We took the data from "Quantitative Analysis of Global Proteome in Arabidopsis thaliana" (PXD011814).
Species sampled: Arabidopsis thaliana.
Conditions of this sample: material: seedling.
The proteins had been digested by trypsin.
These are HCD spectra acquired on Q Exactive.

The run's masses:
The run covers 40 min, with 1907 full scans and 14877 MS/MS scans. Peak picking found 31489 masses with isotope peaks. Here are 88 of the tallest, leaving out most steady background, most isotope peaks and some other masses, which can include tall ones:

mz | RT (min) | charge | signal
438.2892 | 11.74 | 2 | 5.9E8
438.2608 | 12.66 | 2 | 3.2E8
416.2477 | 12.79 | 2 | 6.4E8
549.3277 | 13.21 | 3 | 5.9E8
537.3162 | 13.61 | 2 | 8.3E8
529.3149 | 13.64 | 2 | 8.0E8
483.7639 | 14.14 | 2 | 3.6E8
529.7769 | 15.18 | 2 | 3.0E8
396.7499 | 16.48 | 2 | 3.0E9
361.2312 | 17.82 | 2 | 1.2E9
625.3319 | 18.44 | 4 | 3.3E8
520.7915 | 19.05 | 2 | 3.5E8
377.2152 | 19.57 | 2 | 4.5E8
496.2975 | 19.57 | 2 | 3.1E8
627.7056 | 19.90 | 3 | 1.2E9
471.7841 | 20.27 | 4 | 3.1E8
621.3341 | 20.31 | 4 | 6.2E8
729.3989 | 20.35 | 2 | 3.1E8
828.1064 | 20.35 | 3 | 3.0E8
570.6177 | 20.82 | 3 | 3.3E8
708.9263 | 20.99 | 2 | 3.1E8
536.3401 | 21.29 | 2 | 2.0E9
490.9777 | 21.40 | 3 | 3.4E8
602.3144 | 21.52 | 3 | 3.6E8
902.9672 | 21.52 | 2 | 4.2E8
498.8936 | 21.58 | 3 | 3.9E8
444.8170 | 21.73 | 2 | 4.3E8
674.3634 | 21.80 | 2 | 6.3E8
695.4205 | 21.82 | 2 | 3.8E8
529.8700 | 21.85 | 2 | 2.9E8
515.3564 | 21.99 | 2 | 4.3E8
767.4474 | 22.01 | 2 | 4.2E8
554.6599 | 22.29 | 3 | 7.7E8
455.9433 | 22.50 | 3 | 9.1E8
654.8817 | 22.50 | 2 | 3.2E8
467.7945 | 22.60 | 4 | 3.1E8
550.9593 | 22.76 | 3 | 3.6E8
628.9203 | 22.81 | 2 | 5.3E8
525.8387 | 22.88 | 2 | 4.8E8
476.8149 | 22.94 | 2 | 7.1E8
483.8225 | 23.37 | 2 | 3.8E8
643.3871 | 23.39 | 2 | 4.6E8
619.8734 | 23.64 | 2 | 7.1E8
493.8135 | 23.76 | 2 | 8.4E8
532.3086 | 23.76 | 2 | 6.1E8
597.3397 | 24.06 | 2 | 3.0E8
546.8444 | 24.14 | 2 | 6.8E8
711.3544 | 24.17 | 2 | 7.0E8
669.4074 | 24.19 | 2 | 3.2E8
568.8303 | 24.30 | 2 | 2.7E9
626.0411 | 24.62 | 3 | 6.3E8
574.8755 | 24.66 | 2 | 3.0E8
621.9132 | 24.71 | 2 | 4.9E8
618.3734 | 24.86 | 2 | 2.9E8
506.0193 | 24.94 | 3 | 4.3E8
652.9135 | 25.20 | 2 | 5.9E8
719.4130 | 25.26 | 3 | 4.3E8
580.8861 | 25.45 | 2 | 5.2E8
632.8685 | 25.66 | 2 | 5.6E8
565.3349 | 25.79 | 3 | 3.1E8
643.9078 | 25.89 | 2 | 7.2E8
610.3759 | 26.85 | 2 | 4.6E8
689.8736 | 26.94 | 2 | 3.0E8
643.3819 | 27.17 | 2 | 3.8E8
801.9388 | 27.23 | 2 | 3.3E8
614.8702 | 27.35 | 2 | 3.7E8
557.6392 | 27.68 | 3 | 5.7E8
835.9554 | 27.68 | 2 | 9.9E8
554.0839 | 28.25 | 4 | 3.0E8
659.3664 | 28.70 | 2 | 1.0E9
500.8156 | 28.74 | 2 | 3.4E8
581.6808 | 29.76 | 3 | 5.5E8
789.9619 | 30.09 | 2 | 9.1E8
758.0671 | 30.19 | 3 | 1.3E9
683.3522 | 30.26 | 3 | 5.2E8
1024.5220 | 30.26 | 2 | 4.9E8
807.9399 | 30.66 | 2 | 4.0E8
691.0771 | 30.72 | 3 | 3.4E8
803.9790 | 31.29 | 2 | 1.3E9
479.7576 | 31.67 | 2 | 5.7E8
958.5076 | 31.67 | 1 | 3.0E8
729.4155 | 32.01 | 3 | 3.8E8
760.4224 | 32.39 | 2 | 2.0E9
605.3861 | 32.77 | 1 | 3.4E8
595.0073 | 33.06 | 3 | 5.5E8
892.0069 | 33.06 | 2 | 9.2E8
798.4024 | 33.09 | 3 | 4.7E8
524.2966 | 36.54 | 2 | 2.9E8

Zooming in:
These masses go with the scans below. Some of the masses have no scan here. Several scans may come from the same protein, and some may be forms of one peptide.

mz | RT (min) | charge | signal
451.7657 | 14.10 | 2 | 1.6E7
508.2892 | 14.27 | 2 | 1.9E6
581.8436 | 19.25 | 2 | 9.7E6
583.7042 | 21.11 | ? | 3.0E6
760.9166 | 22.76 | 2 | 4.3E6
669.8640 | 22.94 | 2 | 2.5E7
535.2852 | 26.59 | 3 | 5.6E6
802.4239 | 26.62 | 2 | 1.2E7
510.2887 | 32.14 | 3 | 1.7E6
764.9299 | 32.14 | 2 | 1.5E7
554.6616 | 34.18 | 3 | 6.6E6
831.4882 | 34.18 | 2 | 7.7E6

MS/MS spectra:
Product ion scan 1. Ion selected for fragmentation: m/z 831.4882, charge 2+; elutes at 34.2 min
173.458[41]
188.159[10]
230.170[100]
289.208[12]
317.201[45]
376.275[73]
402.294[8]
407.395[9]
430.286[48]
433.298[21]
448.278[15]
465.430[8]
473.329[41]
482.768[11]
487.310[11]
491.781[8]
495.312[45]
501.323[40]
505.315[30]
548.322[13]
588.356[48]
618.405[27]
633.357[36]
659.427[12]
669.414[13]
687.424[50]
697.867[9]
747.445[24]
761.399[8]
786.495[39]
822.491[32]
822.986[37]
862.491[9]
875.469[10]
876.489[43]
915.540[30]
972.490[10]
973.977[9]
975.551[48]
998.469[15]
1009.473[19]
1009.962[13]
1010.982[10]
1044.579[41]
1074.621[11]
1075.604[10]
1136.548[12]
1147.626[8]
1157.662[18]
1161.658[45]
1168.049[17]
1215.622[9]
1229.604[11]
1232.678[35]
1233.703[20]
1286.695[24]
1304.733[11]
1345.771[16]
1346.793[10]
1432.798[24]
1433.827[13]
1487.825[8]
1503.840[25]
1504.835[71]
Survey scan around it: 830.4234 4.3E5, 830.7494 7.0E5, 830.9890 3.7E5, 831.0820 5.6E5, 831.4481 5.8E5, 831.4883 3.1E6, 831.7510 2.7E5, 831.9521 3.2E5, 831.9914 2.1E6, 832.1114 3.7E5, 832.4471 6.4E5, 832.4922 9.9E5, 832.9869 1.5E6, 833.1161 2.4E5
Marked peaks: 376.28 y1 +K(tmt), 505.32 y2 +E, 618.41 y3 +L, 747.45 y4 +E, 876.49 y5 +E, 975.55 y6 +V, 1074.62 y7 +V, 1161.66 y8 +S, 1232.68 y9 +A, 1345.77 y10 +L, 317.20 b1 +(tmt)-S, 430.29 b2 +L, 501.32 b3 +A, 588.36 b4 +S, 687.42 b5 +V, 786.50 b6 +V, 915.54 b7 +E, 1044.58 b8 +E, 1157.66 b9 +L, 1286.70 b10 +E, 487.31 y2-H2O, 669.41 b5-H2O, 289.21 a1, 402.29 a2, 473.33 a3, 659.43 a5, 822.49 precursor-H2O^2, 822.99 precursor-NH3^2, 230.17 whole tag
Peptide candidates:
1. (tmt)-SLASVVEELEK(tmt) (high)
From: Protein TIC110, chloroplastic (TIC110, Q8LPR9)

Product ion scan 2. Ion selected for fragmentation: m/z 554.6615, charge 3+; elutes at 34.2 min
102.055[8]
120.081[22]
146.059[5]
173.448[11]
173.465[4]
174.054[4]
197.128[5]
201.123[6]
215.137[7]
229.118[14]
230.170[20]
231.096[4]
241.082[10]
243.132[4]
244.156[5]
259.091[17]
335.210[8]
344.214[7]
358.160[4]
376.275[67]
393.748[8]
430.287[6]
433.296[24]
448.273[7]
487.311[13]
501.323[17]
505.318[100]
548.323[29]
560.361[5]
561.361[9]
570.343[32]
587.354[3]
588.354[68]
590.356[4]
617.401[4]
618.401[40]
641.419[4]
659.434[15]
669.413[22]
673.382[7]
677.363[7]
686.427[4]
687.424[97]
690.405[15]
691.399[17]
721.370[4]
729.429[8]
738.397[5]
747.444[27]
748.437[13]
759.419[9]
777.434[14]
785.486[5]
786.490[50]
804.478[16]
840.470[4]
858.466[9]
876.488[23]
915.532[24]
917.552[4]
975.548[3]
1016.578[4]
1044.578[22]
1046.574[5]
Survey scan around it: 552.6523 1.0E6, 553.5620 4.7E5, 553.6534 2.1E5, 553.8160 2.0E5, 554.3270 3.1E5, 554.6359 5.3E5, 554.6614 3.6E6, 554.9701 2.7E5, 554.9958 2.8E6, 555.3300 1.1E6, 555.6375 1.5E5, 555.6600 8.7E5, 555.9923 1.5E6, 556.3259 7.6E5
Same neutral mass as scan 1, at another charge and at about the same time. Recurring here: that scan's b7, b8, y1, y2, y3, y4, y5 and y6.
Marked peaks: 376.28 y1 +K(tmt), 505.32 y2 +E, 618.40 y3 +L, 747.44 y4 +E, 876.49 y5 +E, 975.55 y6 +V, 430.29 b2 +(tmt)-SL, 501.32 b3 +A, 588.35 b4 +S, 687.42 b5 +V, 786.49 b6 +V, 915.53 b7 +E, 1044.58 b8 +E, 487.31 y2-H2O, 244.16 y2-H2O^2, 729.43 y4-H2O, 570.34 b4-H2O, 669.41 b5-H2O, 560.36 a4, 1016.58 a8, 201.12 internal VE-CO, 215.14 internal EL-CO, 229.12 internal VE, 231.10 internal EE-CO, 241.08 internal EE-H2O, 243.13 internal EL, 259.09 internal EE, 358.16 internal VEE, 102.06 immonium E, 230.17 whole tag
Peptide candidates:
1. (tmt)-SLASVVEELEK(tmt) (high)
From: Protein TIC110, chloroplastic (TIC110, Q8LPR9)
Looks chimeric with: (tmt)-FALESFWDGK(tmt) (3+, m/z 553.30): 433.30 y2, 448.27 b2, 548.32 y3, 561.36 b3, 690.41 b4, 777.43 b5

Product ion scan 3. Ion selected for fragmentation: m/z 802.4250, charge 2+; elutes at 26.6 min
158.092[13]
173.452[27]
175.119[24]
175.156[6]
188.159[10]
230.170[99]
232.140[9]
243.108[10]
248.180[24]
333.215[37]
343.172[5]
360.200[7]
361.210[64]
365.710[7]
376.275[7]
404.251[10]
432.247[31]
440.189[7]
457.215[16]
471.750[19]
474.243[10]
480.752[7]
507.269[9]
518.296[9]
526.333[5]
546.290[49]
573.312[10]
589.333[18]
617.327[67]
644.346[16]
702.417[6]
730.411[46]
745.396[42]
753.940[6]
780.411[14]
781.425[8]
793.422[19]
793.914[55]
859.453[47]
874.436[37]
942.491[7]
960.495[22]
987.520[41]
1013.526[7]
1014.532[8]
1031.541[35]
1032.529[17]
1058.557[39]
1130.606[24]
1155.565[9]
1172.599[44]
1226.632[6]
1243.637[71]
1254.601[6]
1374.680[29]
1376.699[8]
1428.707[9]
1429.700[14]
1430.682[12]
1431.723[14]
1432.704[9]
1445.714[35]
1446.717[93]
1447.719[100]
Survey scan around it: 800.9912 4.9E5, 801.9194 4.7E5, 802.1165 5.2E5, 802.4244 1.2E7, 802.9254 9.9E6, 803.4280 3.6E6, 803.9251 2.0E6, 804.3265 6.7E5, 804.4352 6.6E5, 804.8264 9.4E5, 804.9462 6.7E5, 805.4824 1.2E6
Marked peaks: 175.12 y1 +R, 232.14 y2 +G, 360.20 y3 +Q, 474.24 y4 +N, 573.31 y5 +V, 644.35 y6 +A, 745.40 y7 +T, 874.44 y8 +E, 987.52 y9 +I, 1058.56 y10 +A, 1172.60 y11 +N, 1243.64 y12 +A, 361.21 b1 +(tmt)-M, 432.25 b2 +A, 546.29 b3 +N, 617.33 b4 +A, 730.41 b5 +I, 859.45 b6 +E, 960.50 b7 +T, 1031.54 b8 +A, 1130.61 b9 +V, 158.09 y1-NH3, 343.17 y3-NH3, 457.22 y4-NH3, 1155.57 y11-NH3, 942.49 b7-H2O, 1013.53 b8-H2O, 1226.63 b10-H2O, 333.22 a1, 404.25 a2, 518.30 a3, 589.33 a4, 702.42 a5, 793.42 precursor-H2O^2, 793.91 precursor-NH3^2, 243.11 internal NQ, 230.17 whole tag, 1014.53 b8-H2O M+1
Peptide candidates:
1. (tmt)-MANAIETAVNQGR (high)
From: Protein TIC110, chloroplastic (TIC110, Q8LPR9)

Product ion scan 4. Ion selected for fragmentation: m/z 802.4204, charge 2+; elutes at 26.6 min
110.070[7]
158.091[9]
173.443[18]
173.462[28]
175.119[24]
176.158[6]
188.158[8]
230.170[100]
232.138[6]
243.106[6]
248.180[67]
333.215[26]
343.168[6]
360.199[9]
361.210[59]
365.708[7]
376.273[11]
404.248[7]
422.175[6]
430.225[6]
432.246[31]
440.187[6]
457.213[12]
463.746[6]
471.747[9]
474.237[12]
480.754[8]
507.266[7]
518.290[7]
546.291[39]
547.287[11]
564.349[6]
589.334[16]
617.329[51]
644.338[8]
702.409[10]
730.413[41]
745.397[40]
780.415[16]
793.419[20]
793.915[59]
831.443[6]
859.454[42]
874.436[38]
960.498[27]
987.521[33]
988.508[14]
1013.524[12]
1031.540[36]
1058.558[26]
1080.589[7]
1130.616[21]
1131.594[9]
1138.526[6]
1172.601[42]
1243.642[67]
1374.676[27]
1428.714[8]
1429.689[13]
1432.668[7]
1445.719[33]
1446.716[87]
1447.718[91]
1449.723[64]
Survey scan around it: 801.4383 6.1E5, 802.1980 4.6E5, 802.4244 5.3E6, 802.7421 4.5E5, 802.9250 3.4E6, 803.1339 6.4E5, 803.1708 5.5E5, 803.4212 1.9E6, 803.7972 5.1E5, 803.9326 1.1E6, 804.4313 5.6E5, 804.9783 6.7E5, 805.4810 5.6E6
Same precursor as scan 3 and at about the same time. Shared peaks include that scan's y3, y4, y7, y8, y9, y10, y11 and y12.
Marked peaks: 175.12 y1 +R, 232.14 y2 +G, 360.20 y3 +Q, 474.24 y4 +N, 745.40 y7 +TAV, 874.44 y8 +E, 987.52 y9 +I, 1058.56 y10 +A, 1172.60 y11 +N, 1243.64 y12 +A, 361.21 b1 +(tmt)-M, 432.25 b2 +A, 546.29 b3 +N, 617.33 b4 +A, 730.41 b5 +I, 859.45 b6 +E, 960.50 b7 +T, 1031.54 b8 +A, 1130.62 b9 +V, 158.09 y1-NH3, 343.17 y3-NH3, 457.21 y4-NH3, 1013.52 b8-H2O, 333.22 a1, 404.25 a2, 518.29 a3, 589.33 a4, 793.42 precursor-H2O^2, 793.92 precursor-NH3^2, 243.11 internal NQ, 230.17 whole tag
Peptide candidates:
1. (tmt)-MANAIETAVNQGR (high)
From: Protein TIC110, chloroplastic (TIC110, Q8LPR9)

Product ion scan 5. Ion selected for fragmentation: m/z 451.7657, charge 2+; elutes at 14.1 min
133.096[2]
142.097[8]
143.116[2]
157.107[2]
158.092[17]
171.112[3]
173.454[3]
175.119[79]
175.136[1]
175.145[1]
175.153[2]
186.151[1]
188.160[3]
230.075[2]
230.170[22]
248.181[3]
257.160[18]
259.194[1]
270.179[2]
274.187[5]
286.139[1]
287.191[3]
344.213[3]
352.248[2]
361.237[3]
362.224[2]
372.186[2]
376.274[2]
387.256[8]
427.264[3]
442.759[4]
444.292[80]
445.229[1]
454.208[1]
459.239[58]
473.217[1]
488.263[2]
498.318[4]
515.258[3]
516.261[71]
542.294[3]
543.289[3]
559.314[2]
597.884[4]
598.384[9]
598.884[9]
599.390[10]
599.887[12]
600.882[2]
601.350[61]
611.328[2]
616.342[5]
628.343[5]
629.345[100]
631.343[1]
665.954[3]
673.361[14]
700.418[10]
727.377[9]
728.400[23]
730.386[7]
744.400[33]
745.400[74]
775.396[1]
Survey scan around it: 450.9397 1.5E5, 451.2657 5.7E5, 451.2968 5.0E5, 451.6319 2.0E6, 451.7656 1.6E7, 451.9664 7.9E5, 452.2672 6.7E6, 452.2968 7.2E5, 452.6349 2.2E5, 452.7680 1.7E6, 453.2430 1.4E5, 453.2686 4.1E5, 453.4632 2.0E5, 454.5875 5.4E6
Marked peaks: 175.12 y1 +R, 274.19 y2 +V, 444.29 y4 +GL, 559.31 y5 +D, 616.34 y6 +G, 287.19 b1 +(tmt)-G, 344.21 b2 +G, 459.24 b3 +D, 516.26 b4 +G, 629.35 b5 +L, 157.11 y1-H2O, 158.09 y1-NH3, 257.16 y2-NH3, 427.26 y4-NH3, 542.29 y5-NH3, 611.33 b5-H2O, 259.19 a1, 488.26 a4, 601.35 a5, 442.76 precursor-H2O^2, 143.12 internal GL-CO, 171.11 internal GL, 230.08 internal GDG, 270.18 internal GLV, 286.14 internal DGL, 230.17 whole tag
Peptide candidates:
1. (tmt)-GGDGLVR (high)
From: 5-oxoprolinase 1 (OXP1, Q9FIZ7)

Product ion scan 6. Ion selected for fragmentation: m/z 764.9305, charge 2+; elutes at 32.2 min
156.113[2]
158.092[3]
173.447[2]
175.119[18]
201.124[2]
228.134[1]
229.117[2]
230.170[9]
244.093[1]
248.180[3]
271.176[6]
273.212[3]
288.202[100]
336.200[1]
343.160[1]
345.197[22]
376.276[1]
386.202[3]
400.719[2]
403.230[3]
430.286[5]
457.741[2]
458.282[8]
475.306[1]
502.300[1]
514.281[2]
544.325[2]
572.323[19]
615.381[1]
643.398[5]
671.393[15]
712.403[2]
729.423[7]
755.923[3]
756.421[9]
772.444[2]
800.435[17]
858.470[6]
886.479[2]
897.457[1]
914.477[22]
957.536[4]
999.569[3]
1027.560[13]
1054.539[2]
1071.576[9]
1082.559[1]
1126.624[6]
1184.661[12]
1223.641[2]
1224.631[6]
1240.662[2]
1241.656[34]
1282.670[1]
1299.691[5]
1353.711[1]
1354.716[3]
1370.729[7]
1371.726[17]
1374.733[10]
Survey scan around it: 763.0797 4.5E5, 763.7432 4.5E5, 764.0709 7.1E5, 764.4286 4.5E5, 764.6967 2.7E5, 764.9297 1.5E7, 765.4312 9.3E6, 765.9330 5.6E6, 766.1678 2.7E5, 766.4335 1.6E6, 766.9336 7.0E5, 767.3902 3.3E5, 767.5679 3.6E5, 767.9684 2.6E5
Marked peaks: 175.12 y1 +R, 288.20 y2 +L, 403.23 y3 +D, 502.30 y4 +V, 615.38 y5 +L, 729.42 y6 +N, 858.47 y7 +E, 957.54 y8 +V, 1071.58 y9 +N, 1184.66 y10 +I, 345.20 b1 +(tmt)-D, 458.28 b2 +I, 572.32 b3 +N, 671.39 b4 +V, 800.44 b5 +E, 914.48 b6 +N, 1027.56 b7 +L, 1126.62 b8 +V, 1241.66 b9 +D, 158.09 y1-NH3, 271.18 y2-NH3, 386.20 y3-NH3, 712.40 y6-NH3, 897.46 b6-NH3, 1223.64 b9-H2O, 1224.63 b9-NH3, 430.29 a2, 544.33 a3, 643.40 a4, 772.44 a5, 886.48 a6, 999.57 a7, 755.92 precursor-H2O^2, 756.42 precursor-NH3^2, 201.12 internal VE-CO, 228.13 internal IN, 229.12 internal VE, 244.09 internal EN, 343.16 internal NVE, 230.17 whole tag
Peptide candidates:
1. (tmt)-DINVENLVDLR (high)
From: Protein TIC110, chloroplastic (TIC110, Q8LPR9)

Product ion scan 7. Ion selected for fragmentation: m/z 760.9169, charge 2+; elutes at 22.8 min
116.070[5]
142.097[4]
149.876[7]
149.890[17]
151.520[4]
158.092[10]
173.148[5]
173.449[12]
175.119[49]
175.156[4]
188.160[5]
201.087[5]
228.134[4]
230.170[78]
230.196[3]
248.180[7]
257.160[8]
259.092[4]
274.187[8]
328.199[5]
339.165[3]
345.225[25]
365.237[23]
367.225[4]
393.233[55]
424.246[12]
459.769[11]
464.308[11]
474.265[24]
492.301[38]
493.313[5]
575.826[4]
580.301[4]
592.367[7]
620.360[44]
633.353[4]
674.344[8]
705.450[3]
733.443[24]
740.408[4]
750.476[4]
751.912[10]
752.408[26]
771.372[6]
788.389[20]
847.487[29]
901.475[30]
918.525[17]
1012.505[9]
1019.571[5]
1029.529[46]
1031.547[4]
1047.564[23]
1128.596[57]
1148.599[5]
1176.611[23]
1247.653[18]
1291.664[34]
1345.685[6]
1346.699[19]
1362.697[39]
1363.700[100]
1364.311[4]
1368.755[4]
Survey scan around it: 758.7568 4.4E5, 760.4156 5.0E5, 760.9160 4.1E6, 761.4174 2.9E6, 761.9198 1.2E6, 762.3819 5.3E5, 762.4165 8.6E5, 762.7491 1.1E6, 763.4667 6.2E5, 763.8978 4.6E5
Marked peaks: 175.12 y1 +R, 274.19 y2 +V, 345.23 y3 +A, 474.27 y4 +E, 674.34 y6 +AE, 788.39 y7 +N, 901.48 y8 +L, 1029.53 y9 +Q, 1128.60 y10 +V, 393.23 b1 +(tmt)-Y, 492.30 b2 +V, 620.36 b3 +Q, 733.44 b4 +L, 847.49 b5 +N, 918.53 b6 +A, 1047.56 b7 +E, 1176.61 b8 +E, 1247.65 b9 +A, 158.09 y1-NH3, 257.16 y2-NH3, 328.20 y3-NH3, 1012.51 y9-NH3, 365.24 a1, 464.31 a2, 592.37 a3, 705.45 a4, 1019.57 a7, 751.91 precursor-H2O^2, 752.41 precursor-NH3^2, 201.09 internal AE, 228.13 internal VQ, 259.09 internal EE, 230.17 whole tag
Peptide candidates:
1. (tmt)-YVQLNAEEAVR (high)
From: 5-oxoprolinase 1 (OXP1, Q9FIZ7)

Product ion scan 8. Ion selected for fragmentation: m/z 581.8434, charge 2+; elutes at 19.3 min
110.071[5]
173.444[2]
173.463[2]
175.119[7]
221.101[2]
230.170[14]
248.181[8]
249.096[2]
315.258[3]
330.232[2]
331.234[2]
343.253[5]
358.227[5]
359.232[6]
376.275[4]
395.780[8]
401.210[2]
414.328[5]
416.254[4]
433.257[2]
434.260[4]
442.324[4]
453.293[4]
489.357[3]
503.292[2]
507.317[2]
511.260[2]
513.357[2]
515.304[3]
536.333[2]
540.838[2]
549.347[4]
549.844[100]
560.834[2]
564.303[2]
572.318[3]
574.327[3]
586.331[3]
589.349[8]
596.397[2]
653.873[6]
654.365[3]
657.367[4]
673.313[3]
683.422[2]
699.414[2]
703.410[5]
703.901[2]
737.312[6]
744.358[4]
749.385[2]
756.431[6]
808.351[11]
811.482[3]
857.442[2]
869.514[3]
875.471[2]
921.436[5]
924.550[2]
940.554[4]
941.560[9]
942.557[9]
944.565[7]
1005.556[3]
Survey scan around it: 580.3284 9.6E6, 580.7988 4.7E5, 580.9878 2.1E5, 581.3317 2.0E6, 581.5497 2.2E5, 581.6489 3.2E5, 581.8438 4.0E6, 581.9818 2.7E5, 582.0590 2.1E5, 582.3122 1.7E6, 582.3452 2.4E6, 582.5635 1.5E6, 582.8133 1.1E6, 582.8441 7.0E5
Marked peaks: 175.12 y1 +R, 416.25 y3 +QL, 503.29 y4 +S, 343.25 b1 +(tmt)-L, 442.32 b2 +V, 513.36 b3 +A, 875.47 b6 +M(ox)SQ, 586.33 y5-CH4SO, 657.37 y6-CH4SO, 756.43 y7-CH4SO, 596.40 b4-CH4SO, 811.48 b6-CH4SO, 315.26 a1, 414.33 a2, 549.84 precursor-CH4SO^2, 230.17 whole tag
Peptide candidates:
1. (tmt)-LVAM(ox)SQLR (fairly high)
From: Protein TIC110, chloroplastic (TIC110, Q8LPR9)

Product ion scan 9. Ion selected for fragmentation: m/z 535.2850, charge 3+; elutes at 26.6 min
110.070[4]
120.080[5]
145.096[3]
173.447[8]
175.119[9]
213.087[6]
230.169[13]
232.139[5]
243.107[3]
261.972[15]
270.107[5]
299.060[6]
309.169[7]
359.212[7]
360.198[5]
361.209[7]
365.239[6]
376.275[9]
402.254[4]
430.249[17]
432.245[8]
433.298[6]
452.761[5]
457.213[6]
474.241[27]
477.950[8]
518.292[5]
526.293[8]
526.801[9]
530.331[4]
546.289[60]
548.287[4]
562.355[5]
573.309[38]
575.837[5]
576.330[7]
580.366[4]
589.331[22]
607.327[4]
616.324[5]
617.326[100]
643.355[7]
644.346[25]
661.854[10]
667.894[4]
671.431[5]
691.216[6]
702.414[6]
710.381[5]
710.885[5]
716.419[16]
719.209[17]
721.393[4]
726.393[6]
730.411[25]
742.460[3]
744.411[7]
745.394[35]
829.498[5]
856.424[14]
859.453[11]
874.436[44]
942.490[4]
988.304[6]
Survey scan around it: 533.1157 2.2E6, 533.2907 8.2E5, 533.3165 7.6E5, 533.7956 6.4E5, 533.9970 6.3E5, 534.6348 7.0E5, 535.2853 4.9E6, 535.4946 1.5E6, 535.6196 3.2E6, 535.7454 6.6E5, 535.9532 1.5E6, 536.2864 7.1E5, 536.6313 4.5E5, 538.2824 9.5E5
Same neutral mass as scan 3, at another charge and at about the same time. Shared peaks include that scan's y1, y2, y3, y4, y5, y6, y7 and y8.
Marked peaks: 175.12 y1 +R, 232.14 y2 +G, 360.20 y3 +Q, 474.24 y4 +N, 573.31 y5 +V, 644.35 y6 +A, 745.39 y7 +T, 874.44 y8 +E, 361.21 b1 +(tmt)-M, 432.25 b2 +A, 546.29 b3 +N, 617.33 b4 +A, 730.41 b5 +I, 859.45 b6 +E, 457.21 y4-NH3, 856.42 y8-H2O, 942.49 b7-H2O, 518.29 a3, 589.33 a4, 702.41 a5, 243.11 internal NQ, 230.17 whole tag
Peptide candidates:
1. (tmt)-MANAIETAVNQGR (high)
From: Protein TIC110, chloroplastic (TIC110, Q8LPR9)

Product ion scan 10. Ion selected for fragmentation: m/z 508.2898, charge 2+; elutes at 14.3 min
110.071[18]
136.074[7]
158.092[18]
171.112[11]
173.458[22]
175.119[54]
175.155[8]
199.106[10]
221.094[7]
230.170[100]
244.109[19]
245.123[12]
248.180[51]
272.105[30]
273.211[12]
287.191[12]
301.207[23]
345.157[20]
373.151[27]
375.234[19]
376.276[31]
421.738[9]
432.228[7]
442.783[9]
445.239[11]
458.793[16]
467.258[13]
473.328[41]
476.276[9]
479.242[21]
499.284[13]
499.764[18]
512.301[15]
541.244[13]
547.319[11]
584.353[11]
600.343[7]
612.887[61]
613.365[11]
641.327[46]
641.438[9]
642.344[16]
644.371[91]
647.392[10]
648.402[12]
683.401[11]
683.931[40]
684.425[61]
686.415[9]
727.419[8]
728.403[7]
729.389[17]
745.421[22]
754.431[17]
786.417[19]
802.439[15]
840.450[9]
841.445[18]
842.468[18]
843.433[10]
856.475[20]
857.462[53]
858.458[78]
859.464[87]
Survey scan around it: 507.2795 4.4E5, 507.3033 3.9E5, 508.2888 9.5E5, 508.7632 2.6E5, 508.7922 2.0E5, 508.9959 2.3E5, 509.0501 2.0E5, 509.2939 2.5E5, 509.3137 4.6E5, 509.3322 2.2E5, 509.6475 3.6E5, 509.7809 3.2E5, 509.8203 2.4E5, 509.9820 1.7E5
Marked peaks: 175.12 y1 +R, 375.23 y3 +LS, 729.39 y7, 287.19 b1 +(tmt)-G, 512.30 b4 +PGA, 754.43 b6 +EL, 158.09 y1-NH3, 245.12 y2-NH3, 499.28 precursor-H2O^2, 230.17 whole tag
Peptide candidates:
1. (tmt)-GPGAELSR (fairly high)
From: Nuclear pore complex protein NUP54 (NUP54, Q8GYF7)

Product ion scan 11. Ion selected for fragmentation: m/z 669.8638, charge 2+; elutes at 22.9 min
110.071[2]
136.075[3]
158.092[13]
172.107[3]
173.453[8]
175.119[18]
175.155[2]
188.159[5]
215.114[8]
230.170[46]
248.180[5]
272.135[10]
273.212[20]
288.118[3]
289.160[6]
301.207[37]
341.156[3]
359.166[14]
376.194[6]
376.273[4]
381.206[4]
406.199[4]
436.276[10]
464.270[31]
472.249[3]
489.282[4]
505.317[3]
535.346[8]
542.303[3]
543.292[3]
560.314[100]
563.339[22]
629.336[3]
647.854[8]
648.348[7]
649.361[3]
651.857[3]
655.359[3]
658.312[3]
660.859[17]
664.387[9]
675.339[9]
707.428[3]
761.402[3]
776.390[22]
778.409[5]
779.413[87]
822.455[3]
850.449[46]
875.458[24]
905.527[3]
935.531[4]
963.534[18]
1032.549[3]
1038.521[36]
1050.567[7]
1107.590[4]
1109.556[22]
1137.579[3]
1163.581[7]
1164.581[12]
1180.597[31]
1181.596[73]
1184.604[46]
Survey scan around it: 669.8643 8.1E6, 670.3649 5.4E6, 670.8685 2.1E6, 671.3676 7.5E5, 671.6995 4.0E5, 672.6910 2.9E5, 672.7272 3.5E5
Marked peaks: 175.12 y1 +R, 289.16 y3 +GG, 376.19 y4 +S, 489.28 y5 +L, 560.31 y6 +A, 675.34 y7 +D, 776.39 y8 +T, 875.46 y9 +V, 1038.52 y10 +Y, 301.21 b1 +(tmt)-A, 464.27 b2 +Y, 563.34 b3 +V, 664.39 b4 +T, 779.41 b5 +D, 850.45 b6 +A, 963.53 b7 +L, 1050.57 b8 +S, 1107.59 b9 +G, 158.09 y1-NH3, 215.11 y2-NH3, 272.14 y3-NH3, 359.17 y4-NH3, 472.25 y5-NH3, 542.30 y6-H2O, 543.29 y6-NH3, 658.31 y7-NH3, 761.40 b5-H2O, 1032.55 b8-H2O, 273.21 a1, 436.28 a2, 535.35 a3, 822.46 a6, 660.86 precursor-H2O^2, 288.12 internal TDA, 136.08 immonium Y, 230.17 whole tag
Peptide candidates:
1. (tmt)-AYVTDALSGGR (high)
From: Protein TIC110, chloroplastic (TIC110, Q8LPR9)

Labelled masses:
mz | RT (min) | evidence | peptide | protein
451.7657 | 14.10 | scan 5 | (tmt)-GGDGLVR | OXP1
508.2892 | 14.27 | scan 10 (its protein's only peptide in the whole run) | (tmt)-GPGAELSR | NUP54 (rests on one peptide)
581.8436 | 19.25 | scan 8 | (tmt)-LVAM(ox)SQLR | TIC110
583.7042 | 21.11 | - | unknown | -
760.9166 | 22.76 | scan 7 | (tmt)-YVQLNAEEAVR | OXP1
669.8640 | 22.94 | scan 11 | (tmt)-AYVTDALSGGR | TIC110
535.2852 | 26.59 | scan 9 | (tmt)-MANAIETAVNQGR | TIC110
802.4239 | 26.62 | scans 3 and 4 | (tmt)-MANAIETAVNQGR | TIC110
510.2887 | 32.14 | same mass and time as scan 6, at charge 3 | (tmt)-DINVENLVDLR | TIC110
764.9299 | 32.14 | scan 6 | (tmt)-DINVENLVDLR | TIC110
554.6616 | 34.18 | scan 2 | (tmt)-SLASVVEELEK(tmt) | TIC110
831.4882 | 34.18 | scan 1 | (tmt)-SLASVVEELEK(tmt) | TIC110

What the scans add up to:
- Scans 1, 2, 3, 4, 6, 8, 9 and 11: 5 peptides of Protein TIC110, chloroplastic (TIC110, Q8LPR9). These scans cover residues 315-325, 370-380, 429-439, 445-452 and 827-839 of its 1016 residues.
- Scans 5 and 7: 2 peptides of 5-oxoprolinase 1 (OXP1, Q9FIZ7). These scans cover residues 958-968 and 1185-1191 of its 1266 residues.